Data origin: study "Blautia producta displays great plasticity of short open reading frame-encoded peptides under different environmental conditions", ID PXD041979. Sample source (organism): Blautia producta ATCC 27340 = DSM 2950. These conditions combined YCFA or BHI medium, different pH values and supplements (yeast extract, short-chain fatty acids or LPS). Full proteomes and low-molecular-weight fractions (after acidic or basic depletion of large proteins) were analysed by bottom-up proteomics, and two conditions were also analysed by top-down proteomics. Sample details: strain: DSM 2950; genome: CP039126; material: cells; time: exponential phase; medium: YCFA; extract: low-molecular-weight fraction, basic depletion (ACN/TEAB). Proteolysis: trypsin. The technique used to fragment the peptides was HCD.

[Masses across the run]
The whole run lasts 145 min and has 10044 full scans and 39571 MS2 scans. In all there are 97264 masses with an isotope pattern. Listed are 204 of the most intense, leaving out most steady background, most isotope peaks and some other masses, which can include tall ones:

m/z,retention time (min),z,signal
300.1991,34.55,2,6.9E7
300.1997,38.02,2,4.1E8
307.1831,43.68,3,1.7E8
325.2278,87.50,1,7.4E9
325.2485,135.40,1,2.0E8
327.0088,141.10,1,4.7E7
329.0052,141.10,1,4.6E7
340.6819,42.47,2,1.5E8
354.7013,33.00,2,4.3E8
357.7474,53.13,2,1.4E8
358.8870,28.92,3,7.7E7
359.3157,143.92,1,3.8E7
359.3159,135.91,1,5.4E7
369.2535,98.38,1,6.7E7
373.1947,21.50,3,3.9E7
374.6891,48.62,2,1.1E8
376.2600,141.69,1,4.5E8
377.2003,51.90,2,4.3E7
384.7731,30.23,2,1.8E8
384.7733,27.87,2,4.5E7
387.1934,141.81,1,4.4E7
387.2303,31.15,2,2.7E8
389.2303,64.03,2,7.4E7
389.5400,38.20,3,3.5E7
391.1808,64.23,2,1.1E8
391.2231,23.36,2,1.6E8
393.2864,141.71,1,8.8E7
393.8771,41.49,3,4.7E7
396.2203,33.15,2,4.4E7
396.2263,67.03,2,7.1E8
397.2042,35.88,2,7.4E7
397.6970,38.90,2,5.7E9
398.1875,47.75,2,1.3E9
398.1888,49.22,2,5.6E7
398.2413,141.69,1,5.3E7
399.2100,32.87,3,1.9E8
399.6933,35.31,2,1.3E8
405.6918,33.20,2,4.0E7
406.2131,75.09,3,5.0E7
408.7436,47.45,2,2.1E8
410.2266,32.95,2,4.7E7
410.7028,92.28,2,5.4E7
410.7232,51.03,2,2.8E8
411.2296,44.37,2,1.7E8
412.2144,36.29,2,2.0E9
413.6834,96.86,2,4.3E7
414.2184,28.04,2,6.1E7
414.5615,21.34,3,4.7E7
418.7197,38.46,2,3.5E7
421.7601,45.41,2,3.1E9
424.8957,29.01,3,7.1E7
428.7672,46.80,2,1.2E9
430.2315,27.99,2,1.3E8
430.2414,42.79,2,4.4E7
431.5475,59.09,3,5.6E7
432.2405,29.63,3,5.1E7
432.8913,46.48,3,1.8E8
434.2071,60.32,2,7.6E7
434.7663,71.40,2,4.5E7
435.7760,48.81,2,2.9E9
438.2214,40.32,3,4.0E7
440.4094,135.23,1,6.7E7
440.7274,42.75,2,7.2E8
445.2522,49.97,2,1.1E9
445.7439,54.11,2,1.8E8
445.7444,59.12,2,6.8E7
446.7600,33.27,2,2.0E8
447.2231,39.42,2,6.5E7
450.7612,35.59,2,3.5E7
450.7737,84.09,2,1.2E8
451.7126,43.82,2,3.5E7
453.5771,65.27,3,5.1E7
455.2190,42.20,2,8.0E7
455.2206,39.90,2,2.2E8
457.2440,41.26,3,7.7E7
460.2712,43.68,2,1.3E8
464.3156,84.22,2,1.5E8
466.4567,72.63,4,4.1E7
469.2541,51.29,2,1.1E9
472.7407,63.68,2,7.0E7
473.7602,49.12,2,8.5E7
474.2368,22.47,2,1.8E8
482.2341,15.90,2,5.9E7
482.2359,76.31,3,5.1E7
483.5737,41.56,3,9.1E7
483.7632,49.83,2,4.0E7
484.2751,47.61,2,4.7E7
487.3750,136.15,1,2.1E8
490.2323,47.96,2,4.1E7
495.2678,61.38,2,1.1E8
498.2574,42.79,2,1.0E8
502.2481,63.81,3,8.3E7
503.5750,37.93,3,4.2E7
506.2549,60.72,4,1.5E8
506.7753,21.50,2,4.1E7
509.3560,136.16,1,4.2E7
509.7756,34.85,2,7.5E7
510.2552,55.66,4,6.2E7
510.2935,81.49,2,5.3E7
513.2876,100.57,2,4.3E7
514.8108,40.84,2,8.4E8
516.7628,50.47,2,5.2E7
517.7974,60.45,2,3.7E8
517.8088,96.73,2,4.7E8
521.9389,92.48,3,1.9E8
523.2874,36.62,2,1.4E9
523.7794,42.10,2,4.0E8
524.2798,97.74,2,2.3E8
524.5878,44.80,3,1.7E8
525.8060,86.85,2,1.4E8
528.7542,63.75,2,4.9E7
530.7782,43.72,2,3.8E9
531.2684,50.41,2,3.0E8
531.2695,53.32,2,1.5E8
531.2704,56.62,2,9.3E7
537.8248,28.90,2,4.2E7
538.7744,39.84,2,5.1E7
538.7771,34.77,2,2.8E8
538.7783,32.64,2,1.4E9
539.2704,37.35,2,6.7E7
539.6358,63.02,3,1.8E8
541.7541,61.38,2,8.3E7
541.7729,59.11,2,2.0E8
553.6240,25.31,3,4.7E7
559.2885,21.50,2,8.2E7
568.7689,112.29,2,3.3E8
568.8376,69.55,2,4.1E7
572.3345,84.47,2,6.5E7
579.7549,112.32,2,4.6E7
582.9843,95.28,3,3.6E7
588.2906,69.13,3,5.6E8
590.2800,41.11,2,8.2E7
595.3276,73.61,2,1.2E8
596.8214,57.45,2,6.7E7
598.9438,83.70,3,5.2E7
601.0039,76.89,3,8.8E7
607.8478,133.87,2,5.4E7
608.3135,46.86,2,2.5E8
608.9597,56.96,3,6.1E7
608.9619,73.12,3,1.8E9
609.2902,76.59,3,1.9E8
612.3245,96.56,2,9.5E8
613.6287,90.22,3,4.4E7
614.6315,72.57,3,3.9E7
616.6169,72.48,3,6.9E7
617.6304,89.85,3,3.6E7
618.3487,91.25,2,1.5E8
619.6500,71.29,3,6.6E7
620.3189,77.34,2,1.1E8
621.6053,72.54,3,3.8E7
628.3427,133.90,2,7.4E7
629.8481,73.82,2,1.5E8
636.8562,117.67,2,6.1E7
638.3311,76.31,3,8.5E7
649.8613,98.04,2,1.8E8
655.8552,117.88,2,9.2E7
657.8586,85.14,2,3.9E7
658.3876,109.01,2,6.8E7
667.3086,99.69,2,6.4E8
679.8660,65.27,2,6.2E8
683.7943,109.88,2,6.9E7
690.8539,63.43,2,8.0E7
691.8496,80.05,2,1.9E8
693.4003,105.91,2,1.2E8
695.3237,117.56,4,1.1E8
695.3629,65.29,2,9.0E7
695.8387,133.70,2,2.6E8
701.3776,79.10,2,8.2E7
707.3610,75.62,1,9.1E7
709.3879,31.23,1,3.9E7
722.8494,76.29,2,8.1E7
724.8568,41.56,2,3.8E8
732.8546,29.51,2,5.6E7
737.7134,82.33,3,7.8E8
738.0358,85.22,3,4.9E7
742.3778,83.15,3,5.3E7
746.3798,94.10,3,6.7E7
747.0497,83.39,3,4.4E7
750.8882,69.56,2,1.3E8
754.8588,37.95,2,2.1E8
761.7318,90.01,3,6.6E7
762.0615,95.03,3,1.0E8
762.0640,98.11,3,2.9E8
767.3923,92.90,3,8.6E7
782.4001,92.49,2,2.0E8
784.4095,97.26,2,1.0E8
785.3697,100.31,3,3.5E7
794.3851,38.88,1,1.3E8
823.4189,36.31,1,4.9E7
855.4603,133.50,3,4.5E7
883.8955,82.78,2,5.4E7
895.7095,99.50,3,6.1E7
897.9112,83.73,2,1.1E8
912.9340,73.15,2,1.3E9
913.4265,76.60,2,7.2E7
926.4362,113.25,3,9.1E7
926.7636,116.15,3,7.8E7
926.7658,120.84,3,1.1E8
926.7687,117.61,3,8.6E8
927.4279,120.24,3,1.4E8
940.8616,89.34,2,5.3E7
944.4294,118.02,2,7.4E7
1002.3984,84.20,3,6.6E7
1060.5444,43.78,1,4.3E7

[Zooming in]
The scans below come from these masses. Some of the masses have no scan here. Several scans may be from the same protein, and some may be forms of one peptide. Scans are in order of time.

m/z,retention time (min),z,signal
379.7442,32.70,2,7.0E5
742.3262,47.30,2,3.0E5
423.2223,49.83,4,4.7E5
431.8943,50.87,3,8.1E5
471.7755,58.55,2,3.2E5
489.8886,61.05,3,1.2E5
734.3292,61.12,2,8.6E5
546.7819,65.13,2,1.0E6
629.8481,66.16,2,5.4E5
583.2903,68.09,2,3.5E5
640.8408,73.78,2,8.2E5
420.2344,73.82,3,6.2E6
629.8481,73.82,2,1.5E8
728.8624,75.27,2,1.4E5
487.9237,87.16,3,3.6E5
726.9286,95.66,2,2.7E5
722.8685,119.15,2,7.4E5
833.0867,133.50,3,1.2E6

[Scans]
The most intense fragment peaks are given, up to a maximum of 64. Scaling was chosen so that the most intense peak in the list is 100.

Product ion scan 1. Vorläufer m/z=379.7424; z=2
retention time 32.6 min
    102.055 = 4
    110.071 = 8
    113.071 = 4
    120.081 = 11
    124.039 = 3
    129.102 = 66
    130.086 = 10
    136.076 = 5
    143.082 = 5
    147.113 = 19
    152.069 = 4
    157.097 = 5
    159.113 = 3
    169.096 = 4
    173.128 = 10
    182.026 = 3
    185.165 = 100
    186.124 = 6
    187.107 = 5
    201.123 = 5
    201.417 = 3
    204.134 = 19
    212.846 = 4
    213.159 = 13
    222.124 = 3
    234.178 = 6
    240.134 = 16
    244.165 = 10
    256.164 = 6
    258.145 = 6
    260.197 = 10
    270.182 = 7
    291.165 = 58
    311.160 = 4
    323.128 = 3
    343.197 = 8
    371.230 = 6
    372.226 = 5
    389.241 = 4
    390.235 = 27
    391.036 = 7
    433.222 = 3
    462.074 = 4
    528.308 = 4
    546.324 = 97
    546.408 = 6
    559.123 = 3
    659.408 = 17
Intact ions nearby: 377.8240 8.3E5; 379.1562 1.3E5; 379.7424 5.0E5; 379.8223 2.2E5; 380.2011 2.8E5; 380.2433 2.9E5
Proposed sequence: VIGVVSGK, near certain
Ion assignments:
- a_2, 185.165
- y_6, 546.324
- y_1-H2O, 129.102
- y_3, 291.165
- y_4, 390.235
- y_2, 204.134
- y_1, 147.113
- y_7, 659.408
- b_2, 213.159
- y_1-NH3, 130.086
- internal-GVVS, 343.197
- b_3, 270.182
- y_2-H2O, 186.124
- internal-GVV, 256.164
- prec-NH3^2+, 371.230
- y_4-H2O, 372.226
- internal-GV, 157.097
- y_2-NH3, 187.107
- y_6-H2O, 528.308

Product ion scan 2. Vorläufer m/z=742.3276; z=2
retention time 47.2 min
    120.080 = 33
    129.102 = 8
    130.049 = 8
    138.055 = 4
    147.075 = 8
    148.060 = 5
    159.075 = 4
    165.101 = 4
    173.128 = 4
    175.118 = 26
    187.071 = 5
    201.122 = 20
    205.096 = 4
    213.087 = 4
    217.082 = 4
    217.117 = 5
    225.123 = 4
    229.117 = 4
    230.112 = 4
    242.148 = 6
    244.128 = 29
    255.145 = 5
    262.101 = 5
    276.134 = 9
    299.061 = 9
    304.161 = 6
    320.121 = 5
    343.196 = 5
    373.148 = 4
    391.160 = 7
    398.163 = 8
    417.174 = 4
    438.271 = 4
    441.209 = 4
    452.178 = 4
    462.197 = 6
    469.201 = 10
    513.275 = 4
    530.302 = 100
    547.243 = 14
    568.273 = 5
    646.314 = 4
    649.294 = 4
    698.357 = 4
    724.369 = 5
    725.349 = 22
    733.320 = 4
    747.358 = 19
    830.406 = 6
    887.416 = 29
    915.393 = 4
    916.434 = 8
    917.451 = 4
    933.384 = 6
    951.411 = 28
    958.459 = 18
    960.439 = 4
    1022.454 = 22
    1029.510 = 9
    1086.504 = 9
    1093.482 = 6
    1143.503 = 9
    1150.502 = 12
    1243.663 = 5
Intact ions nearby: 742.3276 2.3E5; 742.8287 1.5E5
Proposed sequence: ADFGAAGM(ox)TVNEER, near certain
Ion assignments:
- imm F, 120.080
- y_8-CH4SO, 887.416
- y_8, 951.411
- y_1, 175.118
- y_9, 1022.454
- y_6, 747.358
- y_9-CH4SO, 958.459
- y_4, 547.243
- y_11, 1150.502
- internal-FGA, 276.134
- b_4, 391.160
- b_5, 462.197
- y_2, 304.161
- y_10, 1093.482
- internal-DFG, 320.121
- b_2, 187.071
- b_4-H2O, 373.148
- prec-H2O^2+, 733.320
- y_5, 646.314
- y_12^2+, 649.294
- a_2, 159.075

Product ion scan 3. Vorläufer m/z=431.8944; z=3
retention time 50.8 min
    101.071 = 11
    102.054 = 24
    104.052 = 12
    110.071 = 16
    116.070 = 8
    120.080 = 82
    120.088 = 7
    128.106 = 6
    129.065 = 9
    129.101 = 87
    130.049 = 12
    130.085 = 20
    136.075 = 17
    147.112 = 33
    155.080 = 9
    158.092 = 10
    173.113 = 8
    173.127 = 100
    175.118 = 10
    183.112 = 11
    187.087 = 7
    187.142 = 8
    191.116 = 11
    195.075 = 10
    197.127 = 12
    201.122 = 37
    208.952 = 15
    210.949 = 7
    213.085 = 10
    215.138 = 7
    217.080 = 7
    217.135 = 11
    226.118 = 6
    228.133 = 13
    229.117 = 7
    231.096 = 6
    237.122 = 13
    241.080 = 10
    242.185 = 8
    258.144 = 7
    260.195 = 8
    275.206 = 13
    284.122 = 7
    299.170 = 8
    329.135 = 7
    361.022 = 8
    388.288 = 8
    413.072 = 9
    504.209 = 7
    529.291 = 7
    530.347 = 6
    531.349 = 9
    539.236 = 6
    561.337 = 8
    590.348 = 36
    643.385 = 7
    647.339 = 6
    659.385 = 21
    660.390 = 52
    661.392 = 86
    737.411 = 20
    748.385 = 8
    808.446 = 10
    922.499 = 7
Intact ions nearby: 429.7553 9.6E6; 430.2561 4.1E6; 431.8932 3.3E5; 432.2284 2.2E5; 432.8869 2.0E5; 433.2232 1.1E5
Proposed sequence: EELNAFSDIKK, near certain
Ion assignments:
- y_1-H2O, 129.101
- imm F, 120.080
- y_5, 590.348
- y_1, 147.112
- a_1, 102.054
- y_1-NH3, 130.085
- y_6, 737.411
- y_2, 275.206
- y_7, 808.446
- b_2-H2O, 241.080
- y_3, 388.288
- internal-LNA, 299.170
- y_8, 922.499
- b_5-H2O, 539.236
- a_2, 231.096

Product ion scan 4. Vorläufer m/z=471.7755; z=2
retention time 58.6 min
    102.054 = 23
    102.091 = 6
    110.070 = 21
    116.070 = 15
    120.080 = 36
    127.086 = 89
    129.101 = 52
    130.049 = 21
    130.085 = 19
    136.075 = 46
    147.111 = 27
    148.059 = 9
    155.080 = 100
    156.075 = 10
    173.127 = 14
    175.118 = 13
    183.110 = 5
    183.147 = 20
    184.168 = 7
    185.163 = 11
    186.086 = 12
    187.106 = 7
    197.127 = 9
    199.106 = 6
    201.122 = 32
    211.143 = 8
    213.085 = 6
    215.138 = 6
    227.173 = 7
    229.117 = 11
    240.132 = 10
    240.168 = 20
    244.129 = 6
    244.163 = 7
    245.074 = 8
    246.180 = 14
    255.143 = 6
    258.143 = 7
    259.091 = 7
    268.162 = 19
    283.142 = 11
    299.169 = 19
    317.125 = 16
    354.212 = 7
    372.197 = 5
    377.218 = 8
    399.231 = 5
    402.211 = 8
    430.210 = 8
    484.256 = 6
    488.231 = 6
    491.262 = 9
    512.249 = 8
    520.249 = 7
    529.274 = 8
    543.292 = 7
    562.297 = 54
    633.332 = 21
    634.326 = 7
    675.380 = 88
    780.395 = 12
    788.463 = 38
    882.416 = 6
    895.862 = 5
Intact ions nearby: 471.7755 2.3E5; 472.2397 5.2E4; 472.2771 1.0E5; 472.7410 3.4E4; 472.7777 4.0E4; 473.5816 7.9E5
Proposed sequence: GPILANMVK, near certain
Ion assignments:
- b_2, 155.080
- a_2, 127.086
- y_6, 675.380
- y_5, 562.297
- y_1-H2O, 129.101
- y_7, 788.463
- y_1, 147.111
- internal-PI-CO, 183.147
- a_3, 240.168
- y_1-NH3, 130.085
- internal-LAN, 299.169
- b_3, 268.162
- internal-ANM, 317.125
- y_2, 246.180
- internal-AN, 186.086
- y_4, 491.262
- y_3, 377.218
- internal-PI, 211.143
- internal-LANM, 430.210
- internal-IL, 227.173

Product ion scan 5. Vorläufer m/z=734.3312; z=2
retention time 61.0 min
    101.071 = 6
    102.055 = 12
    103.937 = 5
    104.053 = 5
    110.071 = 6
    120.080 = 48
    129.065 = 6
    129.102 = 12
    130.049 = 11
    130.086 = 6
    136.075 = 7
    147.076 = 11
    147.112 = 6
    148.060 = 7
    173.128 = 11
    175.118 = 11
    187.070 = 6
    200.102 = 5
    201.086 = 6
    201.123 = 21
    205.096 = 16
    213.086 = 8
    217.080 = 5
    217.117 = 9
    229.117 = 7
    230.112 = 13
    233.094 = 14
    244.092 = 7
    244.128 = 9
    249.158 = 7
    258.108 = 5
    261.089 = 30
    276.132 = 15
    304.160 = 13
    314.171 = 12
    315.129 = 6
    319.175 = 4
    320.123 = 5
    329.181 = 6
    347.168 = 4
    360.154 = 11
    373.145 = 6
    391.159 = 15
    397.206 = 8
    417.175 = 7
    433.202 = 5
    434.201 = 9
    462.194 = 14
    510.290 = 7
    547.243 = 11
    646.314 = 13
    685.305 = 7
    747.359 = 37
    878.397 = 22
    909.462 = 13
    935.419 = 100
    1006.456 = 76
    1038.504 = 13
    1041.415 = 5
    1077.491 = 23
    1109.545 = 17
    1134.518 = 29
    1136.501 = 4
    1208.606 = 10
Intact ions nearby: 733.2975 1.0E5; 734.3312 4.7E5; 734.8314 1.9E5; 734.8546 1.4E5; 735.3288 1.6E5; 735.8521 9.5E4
Relative to scan 2, the neutral mass is about 15.99 Da lighter. The peaks in common include scan 2's b_2, b_4, b_5, y_1, y_2, y_4, y_5 and y_6. Moved by the same mass: scan 2's y_8 to 935.419, y_9 to 1006.456, y_10 to 1077.491, y_11 to 1134.518.
Proposed sequence: ADFGAAGMTVNEER, near certain
Ion assignments:
- y_8, 935.419
- y_9, 1006.456
- imm F, 120.080
- y_6, 747.359
- y_11, 1134.518
- y_10, 1077.491
- y_7, 878.397
- internal-TV, 201.123
- internal-FG, 205.096
- internal-FGA, 276.132
- b_4, 391.159
- internal-MT, 233.094
- b_5, 462.194
- y_5, 646.314
- y_2, 304.160
- imm E, 102.055
- internal-TV-CO, 173.128
- y_1, 175.118
- y_4, 547.243
- a_5, 434.201
- internal-NE, 244.092
- b_2, 187.070
- b_4-H2O, 373.145
- internal-GA, 129.065
- internal-GA-CO, 101.071
- internal-DFG, 320.123
- imm M, 104.053
- internal-GAA, 200.102
- y_3, 433.202
- internal-FGAA, 347.168
Apparently also in the isolation window: MEVAEGDQVIYSK/2 at m/z 734.85, with y_1 147.112, b_2 261.089, b_3 360.154, y_3 397.206, y_4 510.290, y_8 909.462, y_9 1038.504, y_10 1109.545, y_11 1208.606

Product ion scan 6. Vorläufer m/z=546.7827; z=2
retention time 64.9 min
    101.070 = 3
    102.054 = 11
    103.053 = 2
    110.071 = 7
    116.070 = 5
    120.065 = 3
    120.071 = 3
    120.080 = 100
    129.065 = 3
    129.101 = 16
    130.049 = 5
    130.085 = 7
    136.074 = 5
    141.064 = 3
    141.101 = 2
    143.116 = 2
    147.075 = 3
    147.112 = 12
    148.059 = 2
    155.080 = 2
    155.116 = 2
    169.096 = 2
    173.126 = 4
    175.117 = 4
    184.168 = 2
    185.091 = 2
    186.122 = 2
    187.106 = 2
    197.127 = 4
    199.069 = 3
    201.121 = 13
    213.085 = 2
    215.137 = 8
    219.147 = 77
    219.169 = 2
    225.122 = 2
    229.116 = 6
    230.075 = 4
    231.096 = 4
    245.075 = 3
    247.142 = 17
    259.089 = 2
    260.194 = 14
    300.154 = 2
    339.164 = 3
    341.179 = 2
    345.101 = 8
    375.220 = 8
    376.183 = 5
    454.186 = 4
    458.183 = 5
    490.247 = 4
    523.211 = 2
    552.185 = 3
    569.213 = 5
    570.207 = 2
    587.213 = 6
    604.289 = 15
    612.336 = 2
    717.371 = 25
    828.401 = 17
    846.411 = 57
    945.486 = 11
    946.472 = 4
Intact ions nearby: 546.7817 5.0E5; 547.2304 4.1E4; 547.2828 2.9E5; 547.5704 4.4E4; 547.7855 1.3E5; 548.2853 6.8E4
Proposed sequence: FVELNDDLK, near certain
Ion assignments:
- imm F, 120.080
- a_2, 219.147
- y_7, 846.411
- y_6, 717.371
- y_7-H2O, 828.401
- b_2, 247.142
- y_1-H2O, 129.101
- y_5, 604.289
- y_2, 260.194
- internal-VE-CO, 201.121
- y_1, 147.112
- y_8, 945.486
- imm E, 102.054
- y_3, 375.220
- internal-NDD, 345.101
- y_1-NH3, 130.085
- internal-VE, 229.116
- internal-LNDD, 458.183
- b_3, 376.183
- internal-ND, 230.075
- y_4, 490.247

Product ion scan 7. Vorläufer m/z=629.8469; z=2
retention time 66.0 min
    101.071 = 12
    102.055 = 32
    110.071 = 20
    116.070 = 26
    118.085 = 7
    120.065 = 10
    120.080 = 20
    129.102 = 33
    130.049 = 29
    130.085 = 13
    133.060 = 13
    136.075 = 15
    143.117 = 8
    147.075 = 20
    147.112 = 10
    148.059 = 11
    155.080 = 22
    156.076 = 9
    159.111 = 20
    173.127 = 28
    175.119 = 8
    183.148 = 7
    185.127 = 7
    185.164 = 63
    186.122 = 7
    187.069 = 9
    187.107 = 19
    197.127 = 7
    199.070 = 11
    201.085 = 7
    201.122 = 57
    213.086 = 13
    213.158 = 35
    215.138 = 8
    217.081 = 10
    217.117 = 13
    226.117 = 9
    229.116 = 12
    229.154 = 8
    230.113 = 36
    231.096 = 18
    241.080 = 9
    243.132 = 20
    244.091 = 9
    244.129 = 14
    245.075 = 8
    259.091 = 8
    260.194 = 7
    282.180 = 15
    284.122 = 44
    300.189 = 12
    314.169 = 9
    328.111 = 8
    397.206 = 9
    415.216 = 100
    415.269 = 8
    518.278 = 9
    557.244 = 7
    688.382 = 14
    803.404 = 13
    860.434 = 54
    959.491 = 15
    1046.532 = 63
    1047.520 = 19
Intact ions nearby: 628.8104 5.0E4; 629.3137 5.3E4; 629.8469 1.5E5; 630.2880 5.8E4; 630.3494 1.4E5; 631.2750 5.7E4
Proposed sequence: IVSVGDAVEEIK, near certain
Ion assignments:
- y_10, 1046.532
- a_2, 185.164
- y_8, 860.434
- b_2, 213.158
- y_1-H2O, 129.102
- imm E, 102.055
- y_9, 959.491
- b_3-H2O, 282.180
- internal-SVG, 244.129
- y_6, 688.382
- y_7, 803.404
- y_1-NH3, 130.085
- b_3, 300.189
- y_1, 147.112
- internal-GDA, 244.091
- y_4, 518.278
- internal-SVG-H2O, 226.117
- y_2, 260.194

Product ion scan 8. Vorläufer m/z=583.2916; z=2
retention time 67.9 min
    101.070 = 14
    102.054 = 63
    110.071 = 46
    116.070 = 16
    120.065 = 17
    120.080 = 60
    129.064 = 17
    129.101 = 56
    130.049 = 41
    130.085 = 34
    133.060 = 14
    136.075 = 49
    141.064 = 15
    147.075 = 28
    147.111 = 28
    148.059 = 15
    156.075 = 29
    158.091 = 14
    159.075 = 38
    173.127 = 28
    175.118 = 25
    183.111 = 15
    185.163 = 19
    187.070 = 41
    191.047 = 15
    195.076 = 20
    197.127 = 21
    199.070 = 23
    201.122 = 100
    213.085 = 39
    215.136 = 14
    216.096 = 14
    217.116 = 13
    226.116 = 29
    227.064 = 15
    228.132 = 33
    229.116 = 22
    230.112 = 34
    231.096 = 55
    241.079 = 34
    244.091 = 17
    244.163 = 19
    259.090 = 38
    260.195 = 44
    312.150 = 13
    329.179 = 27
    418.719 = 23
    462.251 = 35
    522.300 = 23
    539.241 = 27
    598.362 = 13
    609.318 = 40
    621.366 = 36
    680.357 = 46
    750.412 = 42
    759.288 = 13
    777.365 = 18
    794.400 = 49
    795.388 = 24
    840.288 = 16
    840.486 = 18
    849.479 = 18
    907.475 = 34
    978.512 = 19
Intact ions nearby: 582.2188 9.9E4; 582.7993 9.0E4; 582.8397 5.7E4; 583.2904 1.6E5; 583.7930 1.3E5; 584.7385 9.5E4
Relative to scan 3, the neutral mass is about 128.09 Da lighter. The peaks in common include scan 3's y_1. Shifted by that mass: that scan's y_3 to 260.195 (y_2 here), y_5 to 462.251 (y_4 here), y_6 to 609.318 (y_5 here), y_7 to 680.357 (y_6 here), y_8 to 794.400 (y_7 here).
Proposed sequence: EELNAFSDIK, near certain
Ion assignments:
- a_1, 102.054
- imm F, 120.080
- y_1-H2O, 129.101
- a_2, 231.096
- y_7, 794.400
- y_6, 680.357
- y_2, 260.195
- y_5, 609.318
- b_2, 259.090
- y_4, 462.251
- b_2-H2O, 241.079
- y_8, 907.475
- y_1-NH3, 130.085
- y_1, 147.111
- b_5-H2O, 539.241
- y_7-NH3, 777.365

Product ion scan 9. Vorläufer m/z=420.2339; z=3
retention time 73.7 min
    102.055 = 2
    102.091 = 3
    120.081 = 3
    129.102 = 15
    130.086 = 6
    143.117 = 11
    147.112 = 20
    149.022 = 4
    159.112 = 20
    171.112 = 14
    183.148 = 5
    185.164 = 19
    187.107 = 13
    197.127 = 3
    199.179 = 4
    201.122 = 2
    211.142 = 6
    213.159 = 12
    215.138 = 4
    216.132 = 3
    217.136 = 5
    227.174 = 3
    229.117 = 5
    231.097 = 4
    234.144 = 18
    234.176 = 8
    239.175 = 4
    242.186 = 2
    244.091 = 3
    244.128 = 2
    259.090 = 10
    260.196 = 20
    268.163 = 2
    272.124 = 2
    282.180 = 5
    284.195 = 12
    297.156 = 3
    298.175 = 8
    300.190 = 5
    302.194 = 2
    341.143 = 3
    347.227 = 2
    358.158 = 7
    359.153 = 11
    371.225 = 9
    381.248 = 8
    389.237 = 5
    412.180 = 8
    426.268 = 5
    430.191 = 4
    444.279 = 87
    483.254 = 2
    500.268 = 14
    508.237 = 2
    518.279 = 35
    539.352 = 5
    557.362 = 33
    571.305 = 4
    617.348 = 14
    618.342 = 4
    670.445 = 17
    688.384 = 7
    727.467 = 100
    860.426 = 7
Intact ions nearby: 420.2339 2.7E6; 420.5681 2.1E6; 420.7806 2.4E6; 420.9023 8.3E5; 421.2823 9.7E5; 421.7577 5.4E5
The same neutral mass as scan 7, in a different charge state, but 8 min later. Recurring here: that scan's b_2, b_3, y_1, y_2, y_4, y_6 and y_8.
Proposed sequence: IVSVGDAVEEIK, near certain
Ion assignments:
- y_4, 518.279
- y_2, 260.196
- y_1, 147.112
- a_2, 185.164
- y_1-H2O, 129.102
- y_4-H2O, 500.268
- y_5, 617.348
- b_2, 213.159
- internal-SVGD, 359.153
- y_3-H2O, 371.225
- b_4-H2O, 381.248
- y_8, 860.426
- internal-VEE, 358.158
- y_6, 688.384
- y_1-NH3, 130.086
- b_3-H2O, 282.180
- y_3, 389.237
- b_3, 300.190
- b_6, 571.305
- internal-GDA, 244.091
- internal-SVG, 244.128
- internal-VGD, 272.124
- y_2-H2O, 242.186
- imm E, 102.055
Apparently also in the isolation window: IGILPLSK/2 at m/z 420.78, with b_2 171.112, y_2 234.144, b_3 284.195, y_3 347.227, y_4 444.279, y_5 557.362, y_6 670.445, y_7 727.467

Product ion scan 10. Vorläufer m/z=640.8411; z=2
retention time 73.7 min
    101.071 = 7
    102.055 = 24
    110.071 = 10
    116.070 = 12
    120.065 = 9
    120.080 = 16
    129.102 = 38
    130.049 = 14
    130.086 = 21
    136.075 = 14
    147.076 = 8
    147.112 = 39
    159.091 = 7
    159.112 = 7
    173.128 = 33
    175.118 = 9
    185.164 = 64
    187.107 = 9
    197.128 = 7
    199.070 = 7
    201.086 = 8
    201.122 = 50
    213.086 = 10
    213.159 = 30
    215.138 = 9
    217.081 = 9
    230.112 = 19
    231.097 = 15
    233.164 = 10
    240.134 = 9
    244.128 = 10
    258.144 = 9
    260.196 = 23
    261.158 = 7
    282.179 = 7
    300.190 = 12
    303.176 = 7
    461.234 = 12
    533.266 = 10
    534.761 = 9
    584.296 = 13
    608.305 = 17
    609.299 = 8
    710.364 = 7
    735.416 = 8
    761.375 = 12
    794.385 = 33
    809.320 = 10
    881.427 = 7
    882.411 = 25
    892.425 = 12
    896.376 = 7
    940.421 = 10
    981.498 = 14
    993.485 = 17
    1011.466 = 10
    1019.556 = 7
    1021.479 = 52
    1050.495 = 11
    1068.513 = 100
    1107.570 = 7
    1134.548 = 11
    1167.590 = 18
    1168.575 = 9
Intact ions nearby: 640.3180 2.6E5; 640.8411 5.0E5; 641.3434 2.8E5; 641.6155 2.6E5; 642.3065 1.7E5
Against scan 9, the neutral mass is about 21.99 Da heavier. The peaks in common include that scan's b_2, b_3, y_1 and y_2. Shifted by that mass: scan 9's y_6 to 710.364, y_8 to 882.411.
Proposed sequence: IVSVGDAVEEIK, carrying a sodium ion in place of a proton (+21.982 Da) at an undetermined site, very likely
Ion assignments:
- y_10, 1068.513
- a_2, 185.164
- b_10, 1021.479
- y_1, 147.112
- y_1-H2O, 129.102
- b_2, 213.159
- y_8, 882.411
- imm E, 102.055
- y_2, 260.196
- y_1-NH3, 130.086
- y_11, 1167.590
- a_10, 993.485
- y_11^2+, 584.296
- b_9, 892.425
- b_3, 300.190
- y_10-H2O, 1050.495
- b_11, 1134.548
- internal-SVG, 244.128
- internal-VS, 187.107
- y_10^2+, 534.761
- b_3-H2O, 282.179
- internal-VS-CO, 159.112
- y_6, 710.364

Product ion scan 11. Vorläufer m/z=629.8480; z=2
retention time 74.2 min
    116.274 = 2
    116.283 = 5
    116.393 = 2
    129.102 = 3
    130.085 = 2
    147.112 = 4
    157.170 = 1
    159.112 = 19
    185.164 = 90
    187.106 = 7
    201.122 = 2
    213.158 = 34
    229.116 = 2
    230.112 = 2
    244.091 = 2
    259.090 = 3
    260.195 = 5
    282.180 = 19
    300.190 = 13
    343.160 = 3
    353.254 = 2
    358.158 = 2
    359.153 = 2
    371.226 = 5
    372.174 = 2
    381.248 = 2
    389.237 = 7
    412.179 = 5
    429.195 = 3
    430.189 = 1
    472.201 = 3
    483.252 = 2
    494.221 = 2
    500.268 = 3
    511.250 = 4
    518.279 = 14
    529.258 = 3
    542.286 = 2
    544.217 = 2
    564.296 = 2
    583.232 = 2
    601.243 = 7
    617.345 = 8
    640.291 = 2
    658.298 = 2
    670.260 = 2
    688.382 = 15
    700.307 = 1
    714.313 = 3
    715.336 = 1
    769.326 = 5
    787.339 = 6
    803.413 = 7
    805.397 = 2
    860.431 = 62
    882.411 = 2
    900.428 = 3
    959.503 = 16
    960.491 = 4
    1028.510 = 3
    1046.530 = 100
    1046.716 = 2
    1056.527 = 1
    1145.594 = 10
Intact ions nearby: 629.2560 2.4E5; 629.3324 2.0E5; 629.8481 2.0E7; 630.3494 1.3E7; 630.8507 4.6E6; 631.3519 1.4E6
Same neutral mass as scan 9, in a different charge state. The peaks in common include scan 9's b_3, y_1, y_2, y_3, y_4, y_5, y_6 and y_8.
Proposed sequence: IVSVGDAVEEIK, near certain
Ion assignments:
- y_10, 1046.530
- a_2, 185.164
- y_8, 860.431
- b_2, 213.158
- b_3-H2O, 282.180
- internal-VS-CO, 159.112
- y_9, 959.503
- y_6, 688.382
- y_4, 518.279
- b_3, 300.190
- y_11, 1145.594
- y_5, 617.345
- internal-VS, 187.106
- y_7, 803.413
- y_3, 389.237
- y_2, 260.195
- y_3-H2O, 371.226
- y_1, 147.112
- internal-AVEE, 429.195
- y_4-H2O, 500.268
- internal-EE, 259.090
- y_10-H2O, 1028.510
- internal-VGDA, 343.160
- y_1-H2O, 129.102
- internal-SVGD, 359.153
- internal-VEE, 358.158
- b_4-H2O, 381.248
- internal-GDA, 244.091
- internal-VE-CO, 201.122
- internal-EEI, 372.174
- y_11-H2O^2+, 564.296
- y_1-NH3, 130.085
- internal-VE, 229.116

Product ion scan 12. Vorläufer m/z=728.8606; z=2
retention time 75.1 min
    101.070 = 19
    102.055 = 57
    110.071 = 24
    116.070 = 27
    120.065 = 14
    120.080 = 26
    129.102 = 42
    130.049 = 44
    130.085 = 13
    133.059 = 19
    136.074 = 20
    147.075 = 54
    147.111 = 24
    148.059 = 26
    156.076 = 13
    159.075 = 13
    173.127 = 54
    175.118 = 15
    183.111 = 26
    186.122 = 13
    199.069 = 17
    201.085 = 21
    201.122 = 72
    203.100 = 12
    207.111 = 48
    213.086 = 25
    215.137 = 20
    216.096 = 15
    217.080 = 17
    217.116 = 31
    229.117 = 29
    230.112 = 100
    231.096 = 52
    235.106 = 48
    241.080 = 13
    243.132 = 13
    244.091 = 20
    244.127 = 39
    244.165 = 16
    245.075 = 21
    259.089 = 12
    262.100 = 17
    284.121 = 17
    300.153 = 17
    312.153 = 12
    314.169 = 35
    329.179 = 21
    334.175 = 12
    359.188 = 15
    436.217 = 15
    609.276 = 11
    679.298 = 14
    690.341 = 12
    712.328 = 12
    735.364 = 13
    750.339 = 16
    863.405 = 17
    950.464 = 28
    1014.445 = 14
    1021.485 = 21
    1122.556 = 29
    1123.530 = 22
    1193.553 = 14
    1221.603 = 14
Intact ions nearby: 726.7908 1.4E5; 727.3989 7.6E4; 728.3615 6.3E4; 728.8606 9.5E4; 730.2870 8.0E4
Proposed sequence: SFVTASLANEMASK picked at isotope +1, near certain
Ion assignments:
- imm E, 102.055
- b_2, 235.106
- a_2, 207.111
- y_1-H2O, 129.102
- y_2-NH3, 217.116
- y_11, 1122.556
- y_9, 950.464
- imm F, 120.080
- y_1, 147.111
- y_10, 1021.485
- y_8, 863.405
- y_7, 750.339
- y_4, 436.217
- internal-VTAS, 359.188
- y_12, 1221.603
- y_6, 679.298
- y_1-NH3, 130.085
- b_3, 334.175

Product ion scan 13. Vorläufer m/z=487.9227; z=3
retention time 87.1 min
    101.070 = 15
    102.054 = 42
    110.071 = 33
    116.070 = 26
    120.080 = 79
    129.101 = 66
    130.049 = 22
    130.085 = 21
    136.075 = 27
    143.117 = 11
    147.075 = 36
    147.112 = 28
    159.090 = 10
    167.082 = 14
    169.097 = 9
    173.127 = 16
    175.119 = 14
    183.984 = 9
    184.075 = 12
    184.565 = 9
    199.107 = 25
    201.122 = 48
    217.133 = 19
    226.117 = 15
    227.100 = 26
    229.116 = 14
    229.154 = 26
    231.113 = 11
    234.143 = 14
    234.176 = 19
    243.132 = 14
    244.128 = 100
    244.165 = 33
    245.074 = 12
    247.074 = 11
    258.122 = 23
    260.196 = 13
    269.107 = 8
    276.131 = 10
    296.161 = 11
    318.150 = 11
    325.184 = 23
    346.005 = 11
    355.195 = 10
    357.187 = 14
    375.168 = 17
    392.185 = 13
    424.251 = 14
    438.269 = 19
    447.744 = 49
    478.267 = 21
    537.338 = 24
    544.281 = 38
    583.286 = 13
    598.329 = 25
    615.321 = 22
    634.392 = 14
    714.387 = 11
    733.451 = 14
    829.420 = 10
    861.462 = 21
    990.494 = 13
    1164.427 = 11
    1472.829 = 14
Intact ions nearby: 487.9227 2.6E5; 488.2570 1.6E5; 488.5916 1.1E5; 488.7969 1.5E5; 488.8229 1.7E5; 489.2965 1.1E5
Proposed sequence: QFVPEFVHMLSK, near certain
Ion assignments:
- imm F, 120.080
- y_1-H2O, 129.101
- imm E, 102.054
- y_9^2+, 544.281
- imm H, 110.071
- y_1, 147.112
- b_2-H2O, 258.122
- y_5, 615.321
- y_7, 861.462
- y_4, 478.267
- y_1-NH3, 130.085
- a_1, 101.070
- y_2, 234.143
- b_3-H2O, 357.187
- b_5-H2O, 583.286
- y_8, 990.494
- y_6, 714.387
- b_7-H2O, 829.420
- b_2, 276.131

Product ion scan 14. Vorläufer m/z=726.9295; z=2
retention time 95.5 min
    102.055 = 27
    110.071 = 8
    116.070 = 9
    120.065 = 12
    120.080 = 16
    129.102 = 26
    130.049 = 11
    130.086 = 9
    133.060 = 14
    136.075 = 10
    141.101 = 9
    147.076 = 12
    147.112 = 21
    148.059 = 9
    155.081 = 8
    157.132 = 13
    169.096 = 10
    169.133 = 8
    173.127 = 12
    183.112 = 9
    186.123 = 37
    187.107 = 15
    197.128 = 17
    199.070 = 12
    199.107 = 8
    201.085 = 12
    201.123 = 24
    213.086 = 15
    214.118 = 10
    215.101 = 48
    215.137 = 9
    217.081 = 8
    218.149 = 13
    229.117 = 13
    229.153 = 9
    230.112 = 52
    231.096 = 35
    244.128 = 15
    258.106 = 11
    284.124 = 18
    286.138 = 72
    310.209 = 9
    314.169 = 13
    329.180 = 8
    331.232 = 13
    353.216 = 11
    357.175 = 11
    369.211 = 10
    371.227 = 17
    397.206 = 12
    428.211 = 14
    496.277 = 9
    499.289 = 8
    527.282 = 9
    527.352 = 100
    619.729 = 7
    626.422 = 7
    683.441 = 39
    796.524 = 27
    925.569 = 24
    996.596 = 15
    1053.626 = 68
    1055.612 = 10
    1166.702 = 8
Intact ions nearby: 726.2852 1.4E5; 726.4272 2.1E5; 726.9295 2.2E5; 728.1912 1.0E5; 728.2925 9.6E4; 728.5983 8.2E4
Proposed sequence: VDAIGAELGVPVIAK picked at isotope +1, near certain
Ion assignments:
- y_5, 527.352
- b_3, 286.138
- y_11, 1053.626
- b_2, 215.101
- y_7, 683.441
- y_8, 796.524
- imm E, 102.055
- y_1-H2O, 129.102
- y_9, 925.569
- y_2-NH3, 201.123
- y_1, 147.112
- internal-VP, 197.128
- y_10, 996.596
- a_2, 187.107
- internal-AEL, 314.169
- y_2, 218.149
- y_3, 331.232
- internal-AE, 201.085
- internal-DAIG, 357.175
- internal-GAE, 258.106
- internal-GVPV, 353.216
- internal-PVI, 310.209
- y_1-NH3, 130.086
- b_6, 527.282
- y_12, 1166.702
- internal-VP-CO, 169.133
- y_6, 626.422

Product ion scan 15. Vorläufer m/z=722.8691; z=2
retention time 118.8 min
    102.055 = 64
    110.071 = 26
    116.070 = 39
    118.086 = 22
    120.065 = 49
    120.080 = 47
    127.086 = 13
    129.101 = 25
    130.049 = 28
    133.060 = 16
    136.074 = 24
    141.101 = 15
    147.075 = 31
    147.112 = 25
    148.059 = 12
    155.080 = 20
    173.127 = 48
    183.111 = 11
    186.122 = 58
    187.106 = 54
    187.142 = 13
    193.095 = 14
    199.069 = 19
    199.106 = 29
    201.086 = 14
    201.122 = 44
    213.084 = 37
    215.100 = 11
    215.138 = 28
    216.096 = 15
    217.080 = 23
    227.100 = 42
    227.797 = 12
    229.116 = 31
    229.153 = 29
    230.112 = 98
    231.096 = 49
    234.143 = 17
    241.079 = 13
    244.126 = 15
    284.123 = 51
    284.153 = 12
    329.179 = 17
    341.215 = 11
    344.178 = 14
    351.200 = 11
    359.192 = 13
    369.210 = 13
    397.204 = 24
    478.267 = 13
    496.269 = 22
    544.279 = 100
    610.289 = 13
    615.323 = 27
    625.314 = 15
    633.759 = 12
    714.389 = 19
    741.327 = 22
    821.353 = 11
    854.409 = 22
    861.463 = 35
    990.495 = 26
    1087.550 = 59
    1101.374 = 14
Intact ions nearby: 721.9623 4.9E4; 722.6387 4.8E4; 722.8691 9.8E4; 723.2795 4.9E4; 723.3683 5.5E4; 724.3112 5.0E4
Compared with scan 13, this peptide measures about 17.02 Da lighter. Recurring here: that scan's y_1, y_2, y_4, y_5, y_6, y_7, y_8 and y_9^2+.
Proposed sequence: (pyro)-QFVPEFVHMLSK, near certain
Ion assignments:
- y_9^2+, 544.279
- imm E, 102.055
- y_9, 1087.550
- imm F, 120.080
- y_7, 861.463
- y_5, 615.323
- imm H, 110.071
- y_8, 990.495
- y_1-H2O, 129.101
- y_1, 147.112
- y_6, 714.389
- y_2, 234.143
- internal-PEFVH, 610.289
- y_4, 478.267

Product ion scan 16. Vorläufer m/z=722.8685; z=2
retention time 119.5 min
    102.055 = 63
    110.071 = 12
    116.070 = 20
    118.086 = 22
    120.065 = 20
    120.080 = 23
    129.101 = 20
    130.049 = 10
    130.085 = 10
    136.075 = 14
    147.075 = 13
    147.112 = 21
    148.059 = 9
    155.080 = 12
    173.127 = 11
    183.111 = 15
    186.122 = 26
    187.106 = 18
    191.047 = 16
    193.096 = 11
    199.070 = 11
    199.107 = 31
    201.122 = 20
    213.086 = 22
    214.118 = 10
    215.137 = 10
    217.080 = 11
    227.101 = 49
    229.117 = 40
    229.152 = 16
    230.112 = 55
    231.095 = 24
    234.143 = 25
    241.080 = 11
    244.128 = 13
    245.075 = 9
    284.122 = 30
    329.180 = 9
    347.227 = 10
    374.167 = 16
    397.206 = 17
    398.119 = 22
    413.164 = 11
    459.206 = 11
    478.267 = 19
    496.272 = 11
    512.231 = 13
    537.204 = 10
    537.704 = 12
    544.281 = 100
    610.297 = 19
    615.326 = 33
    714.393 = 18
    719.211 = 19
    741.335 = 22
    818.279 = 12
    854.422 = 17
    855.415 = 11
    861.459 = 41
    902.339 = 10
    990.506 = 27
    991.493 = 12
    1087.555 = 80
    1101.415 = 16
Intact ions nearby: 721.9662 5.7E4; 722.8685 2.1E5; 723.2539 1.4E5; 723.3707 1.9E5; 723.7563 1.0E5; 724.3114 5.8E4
Same precursor as scan 15. Recurring here: that scan's y_2, y_4, y_5, y_6, y_7, y_8, y_9 and y_9^2+.
Proposed sequence: (pyro)-QFVPEFVHMLSK, near certain
Ion assignments:
- y_9^2+, 544.281
- y_9, 1087.555
- imm E, 102.055
- y_7, 861.459
- y_5, 615.326
- y_8, 990.506
- y_2, 234.143
- imm F, 120.080
- internal-PEFVHM, 741.335
- y_1, 147.112
- y_1-H2O, 129.101
- y_4, 478.267
- internal-PEFVH, 610.297
- y_6, 714.393
- internal-PEF, 374.167
- imm H, 110.071
- y_3, 347.227
- y_1-NH3, 130.085

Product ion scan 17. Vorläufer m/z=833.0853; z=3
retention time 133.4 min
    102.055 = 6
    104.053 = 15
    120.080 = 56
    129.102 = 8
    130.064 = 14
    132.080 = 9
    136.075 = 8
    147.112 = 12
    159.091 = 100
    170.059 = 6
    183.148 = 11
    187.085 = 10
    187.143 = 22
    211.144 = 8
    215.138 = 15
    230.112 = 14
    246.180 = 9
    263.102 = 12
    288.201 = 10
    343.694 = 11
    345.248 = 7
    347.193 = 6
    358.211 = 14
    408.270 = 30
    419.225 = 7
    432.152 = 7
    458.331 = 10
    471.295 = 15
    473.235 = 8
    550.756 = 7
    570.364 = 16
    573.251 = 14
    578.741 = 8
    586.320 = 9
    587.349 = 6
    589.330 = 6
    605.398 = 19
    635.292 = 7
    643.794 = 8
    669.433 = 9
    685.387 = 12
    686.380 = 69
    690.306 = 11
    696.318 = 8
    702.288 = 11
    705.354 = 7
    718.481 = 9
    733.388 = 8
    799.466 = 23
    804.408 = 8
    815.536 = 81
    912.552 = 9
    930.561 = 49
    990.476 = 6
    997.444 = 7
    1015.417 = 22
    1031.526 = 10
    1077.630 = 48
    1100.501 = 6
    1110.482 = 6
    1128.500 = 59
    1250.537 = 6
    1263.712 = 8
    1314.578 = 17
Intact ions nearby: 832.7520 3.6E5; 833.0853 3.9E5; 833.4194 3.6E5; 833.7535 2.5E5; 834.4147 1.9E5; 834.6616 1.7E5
Proposed sequence: LGYELEVADMEFDAILPAVQSGK picked at isotope +2, very likely
Ion assignments:
- y_7, 686.380
- imm F, 120.080
- y_8, 799.466
- imm M, 104.053
- y_1, 147.112
- y_7^2+, 343.694
- y_9, 912.552
- b_7, 804.408
- imm Y, 136.075
- y_1-H2O, 129.102
- y_4, 419.225
- b_6, 705.354
- b_9, 990.476
- imm E, 102.055
- y_6, 589.330
- b_11, 1250.537

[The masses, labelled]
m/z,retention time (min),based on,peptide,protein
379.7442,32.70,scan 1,VIGVVSGK,Iron-sulfur cluster carrier protein (A0ABX6JD58)
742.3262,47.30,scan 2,ADFGAAGM(ox)TVNEER,Transporter substrate-binding domain-containing protein (A0ABX6JFV2)
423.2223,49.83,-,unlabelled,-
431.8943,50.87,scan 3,EELNAFSDIKK,Iron-sulfur cluster carrier protein (A0ABX6JD58)
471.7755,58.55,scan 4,GPILANMVK,Iron-sulfur cluster carrier protein (A0ABX6JD58)
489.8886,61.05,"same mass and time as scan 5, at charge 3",ADFGAAGMTVNEER,Transporter substrate-binding domain-containing protein (A0ABX6JFV2)
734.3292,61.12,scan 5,ADFGAAGMTVNEER,Transporter substrate-binding domain-containing protein (A0ABX6JFV2)
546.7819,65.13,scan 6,FVELNDDLK,Transporter substrate-binding domain-containing protein (A0ABX6JFV2)
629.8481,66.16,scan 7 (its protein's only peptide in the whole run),IVSVGDAVEEIK,Acyl carrier protein (A0ABZ0UGB5) (rests on one peptide)
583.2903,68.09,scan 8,EELNAFSDIK,Iron-sulfur cluster carrier protein (A0ABX6JD58)
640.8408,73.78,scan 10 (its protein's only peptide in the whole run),"IVSVGDAVEEIK, carrying a sodium ion in place of a proton (+21.982 Da) at an undetermined site",Acyl carrier protein (A0ABZ0UGB5) (rests on one peptide)
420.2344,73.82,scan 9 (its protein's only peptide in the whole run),IVSVGDAVEEIK,Acyl carrier protein (A0ABZ0UGB5) (rests on one peptide)
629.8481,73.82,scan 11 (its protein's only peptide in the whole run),IVSVGDAVEEIK,Acyl carrier protein (A0ABZ0UGB5) (rests on one peptide)
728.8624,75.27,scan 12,SFVTASLANEMASK picked at isotope +1,Iron-sulfur cluster carrier protein (A0ABX6JD58)
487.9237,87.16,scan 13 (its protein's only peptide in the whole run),QFVPEFVHMLSK,Helix-turn-helix transcriptional regulator (A0ABX6J5Y6) (rests on one peptide)
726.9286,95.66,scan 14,VDAIGAELGVPVIAK picked at isotope +1,Iron-sulfur cluster carrier protein (A0ABX6JD58)
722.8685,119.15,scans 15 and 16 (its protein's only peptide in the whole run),(pyro)-QFVPEFVHMLSK,Helix-turn-helix transcriptional regulator (A0ABX6J5Y6) (rests on one peptide)
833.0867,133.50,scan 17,LGYELEVADMEFDAILPAVQSGK picked at isotope +2,Transporter substrate-binding domain-containing protein (A0ABX6JFV2)

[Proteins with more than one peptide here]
- Scans 1, 3, 4, 8, 12 and 14: 6 peptides of Iron-sulfur cluster carrier protein (GXM18_23015, A0ABX6JD58). These scans cover residues 32-50, 56-69, 131-139 and 232-246 of its 280 residues.
- Scans 2, 5, 6 and 17: 3 peptides of Transporter substrate-binding domain-containing protein (GXM18_28190, A0ABX6JFV2). These scans cover residues 91-99 and 202-238 of its 259 residues.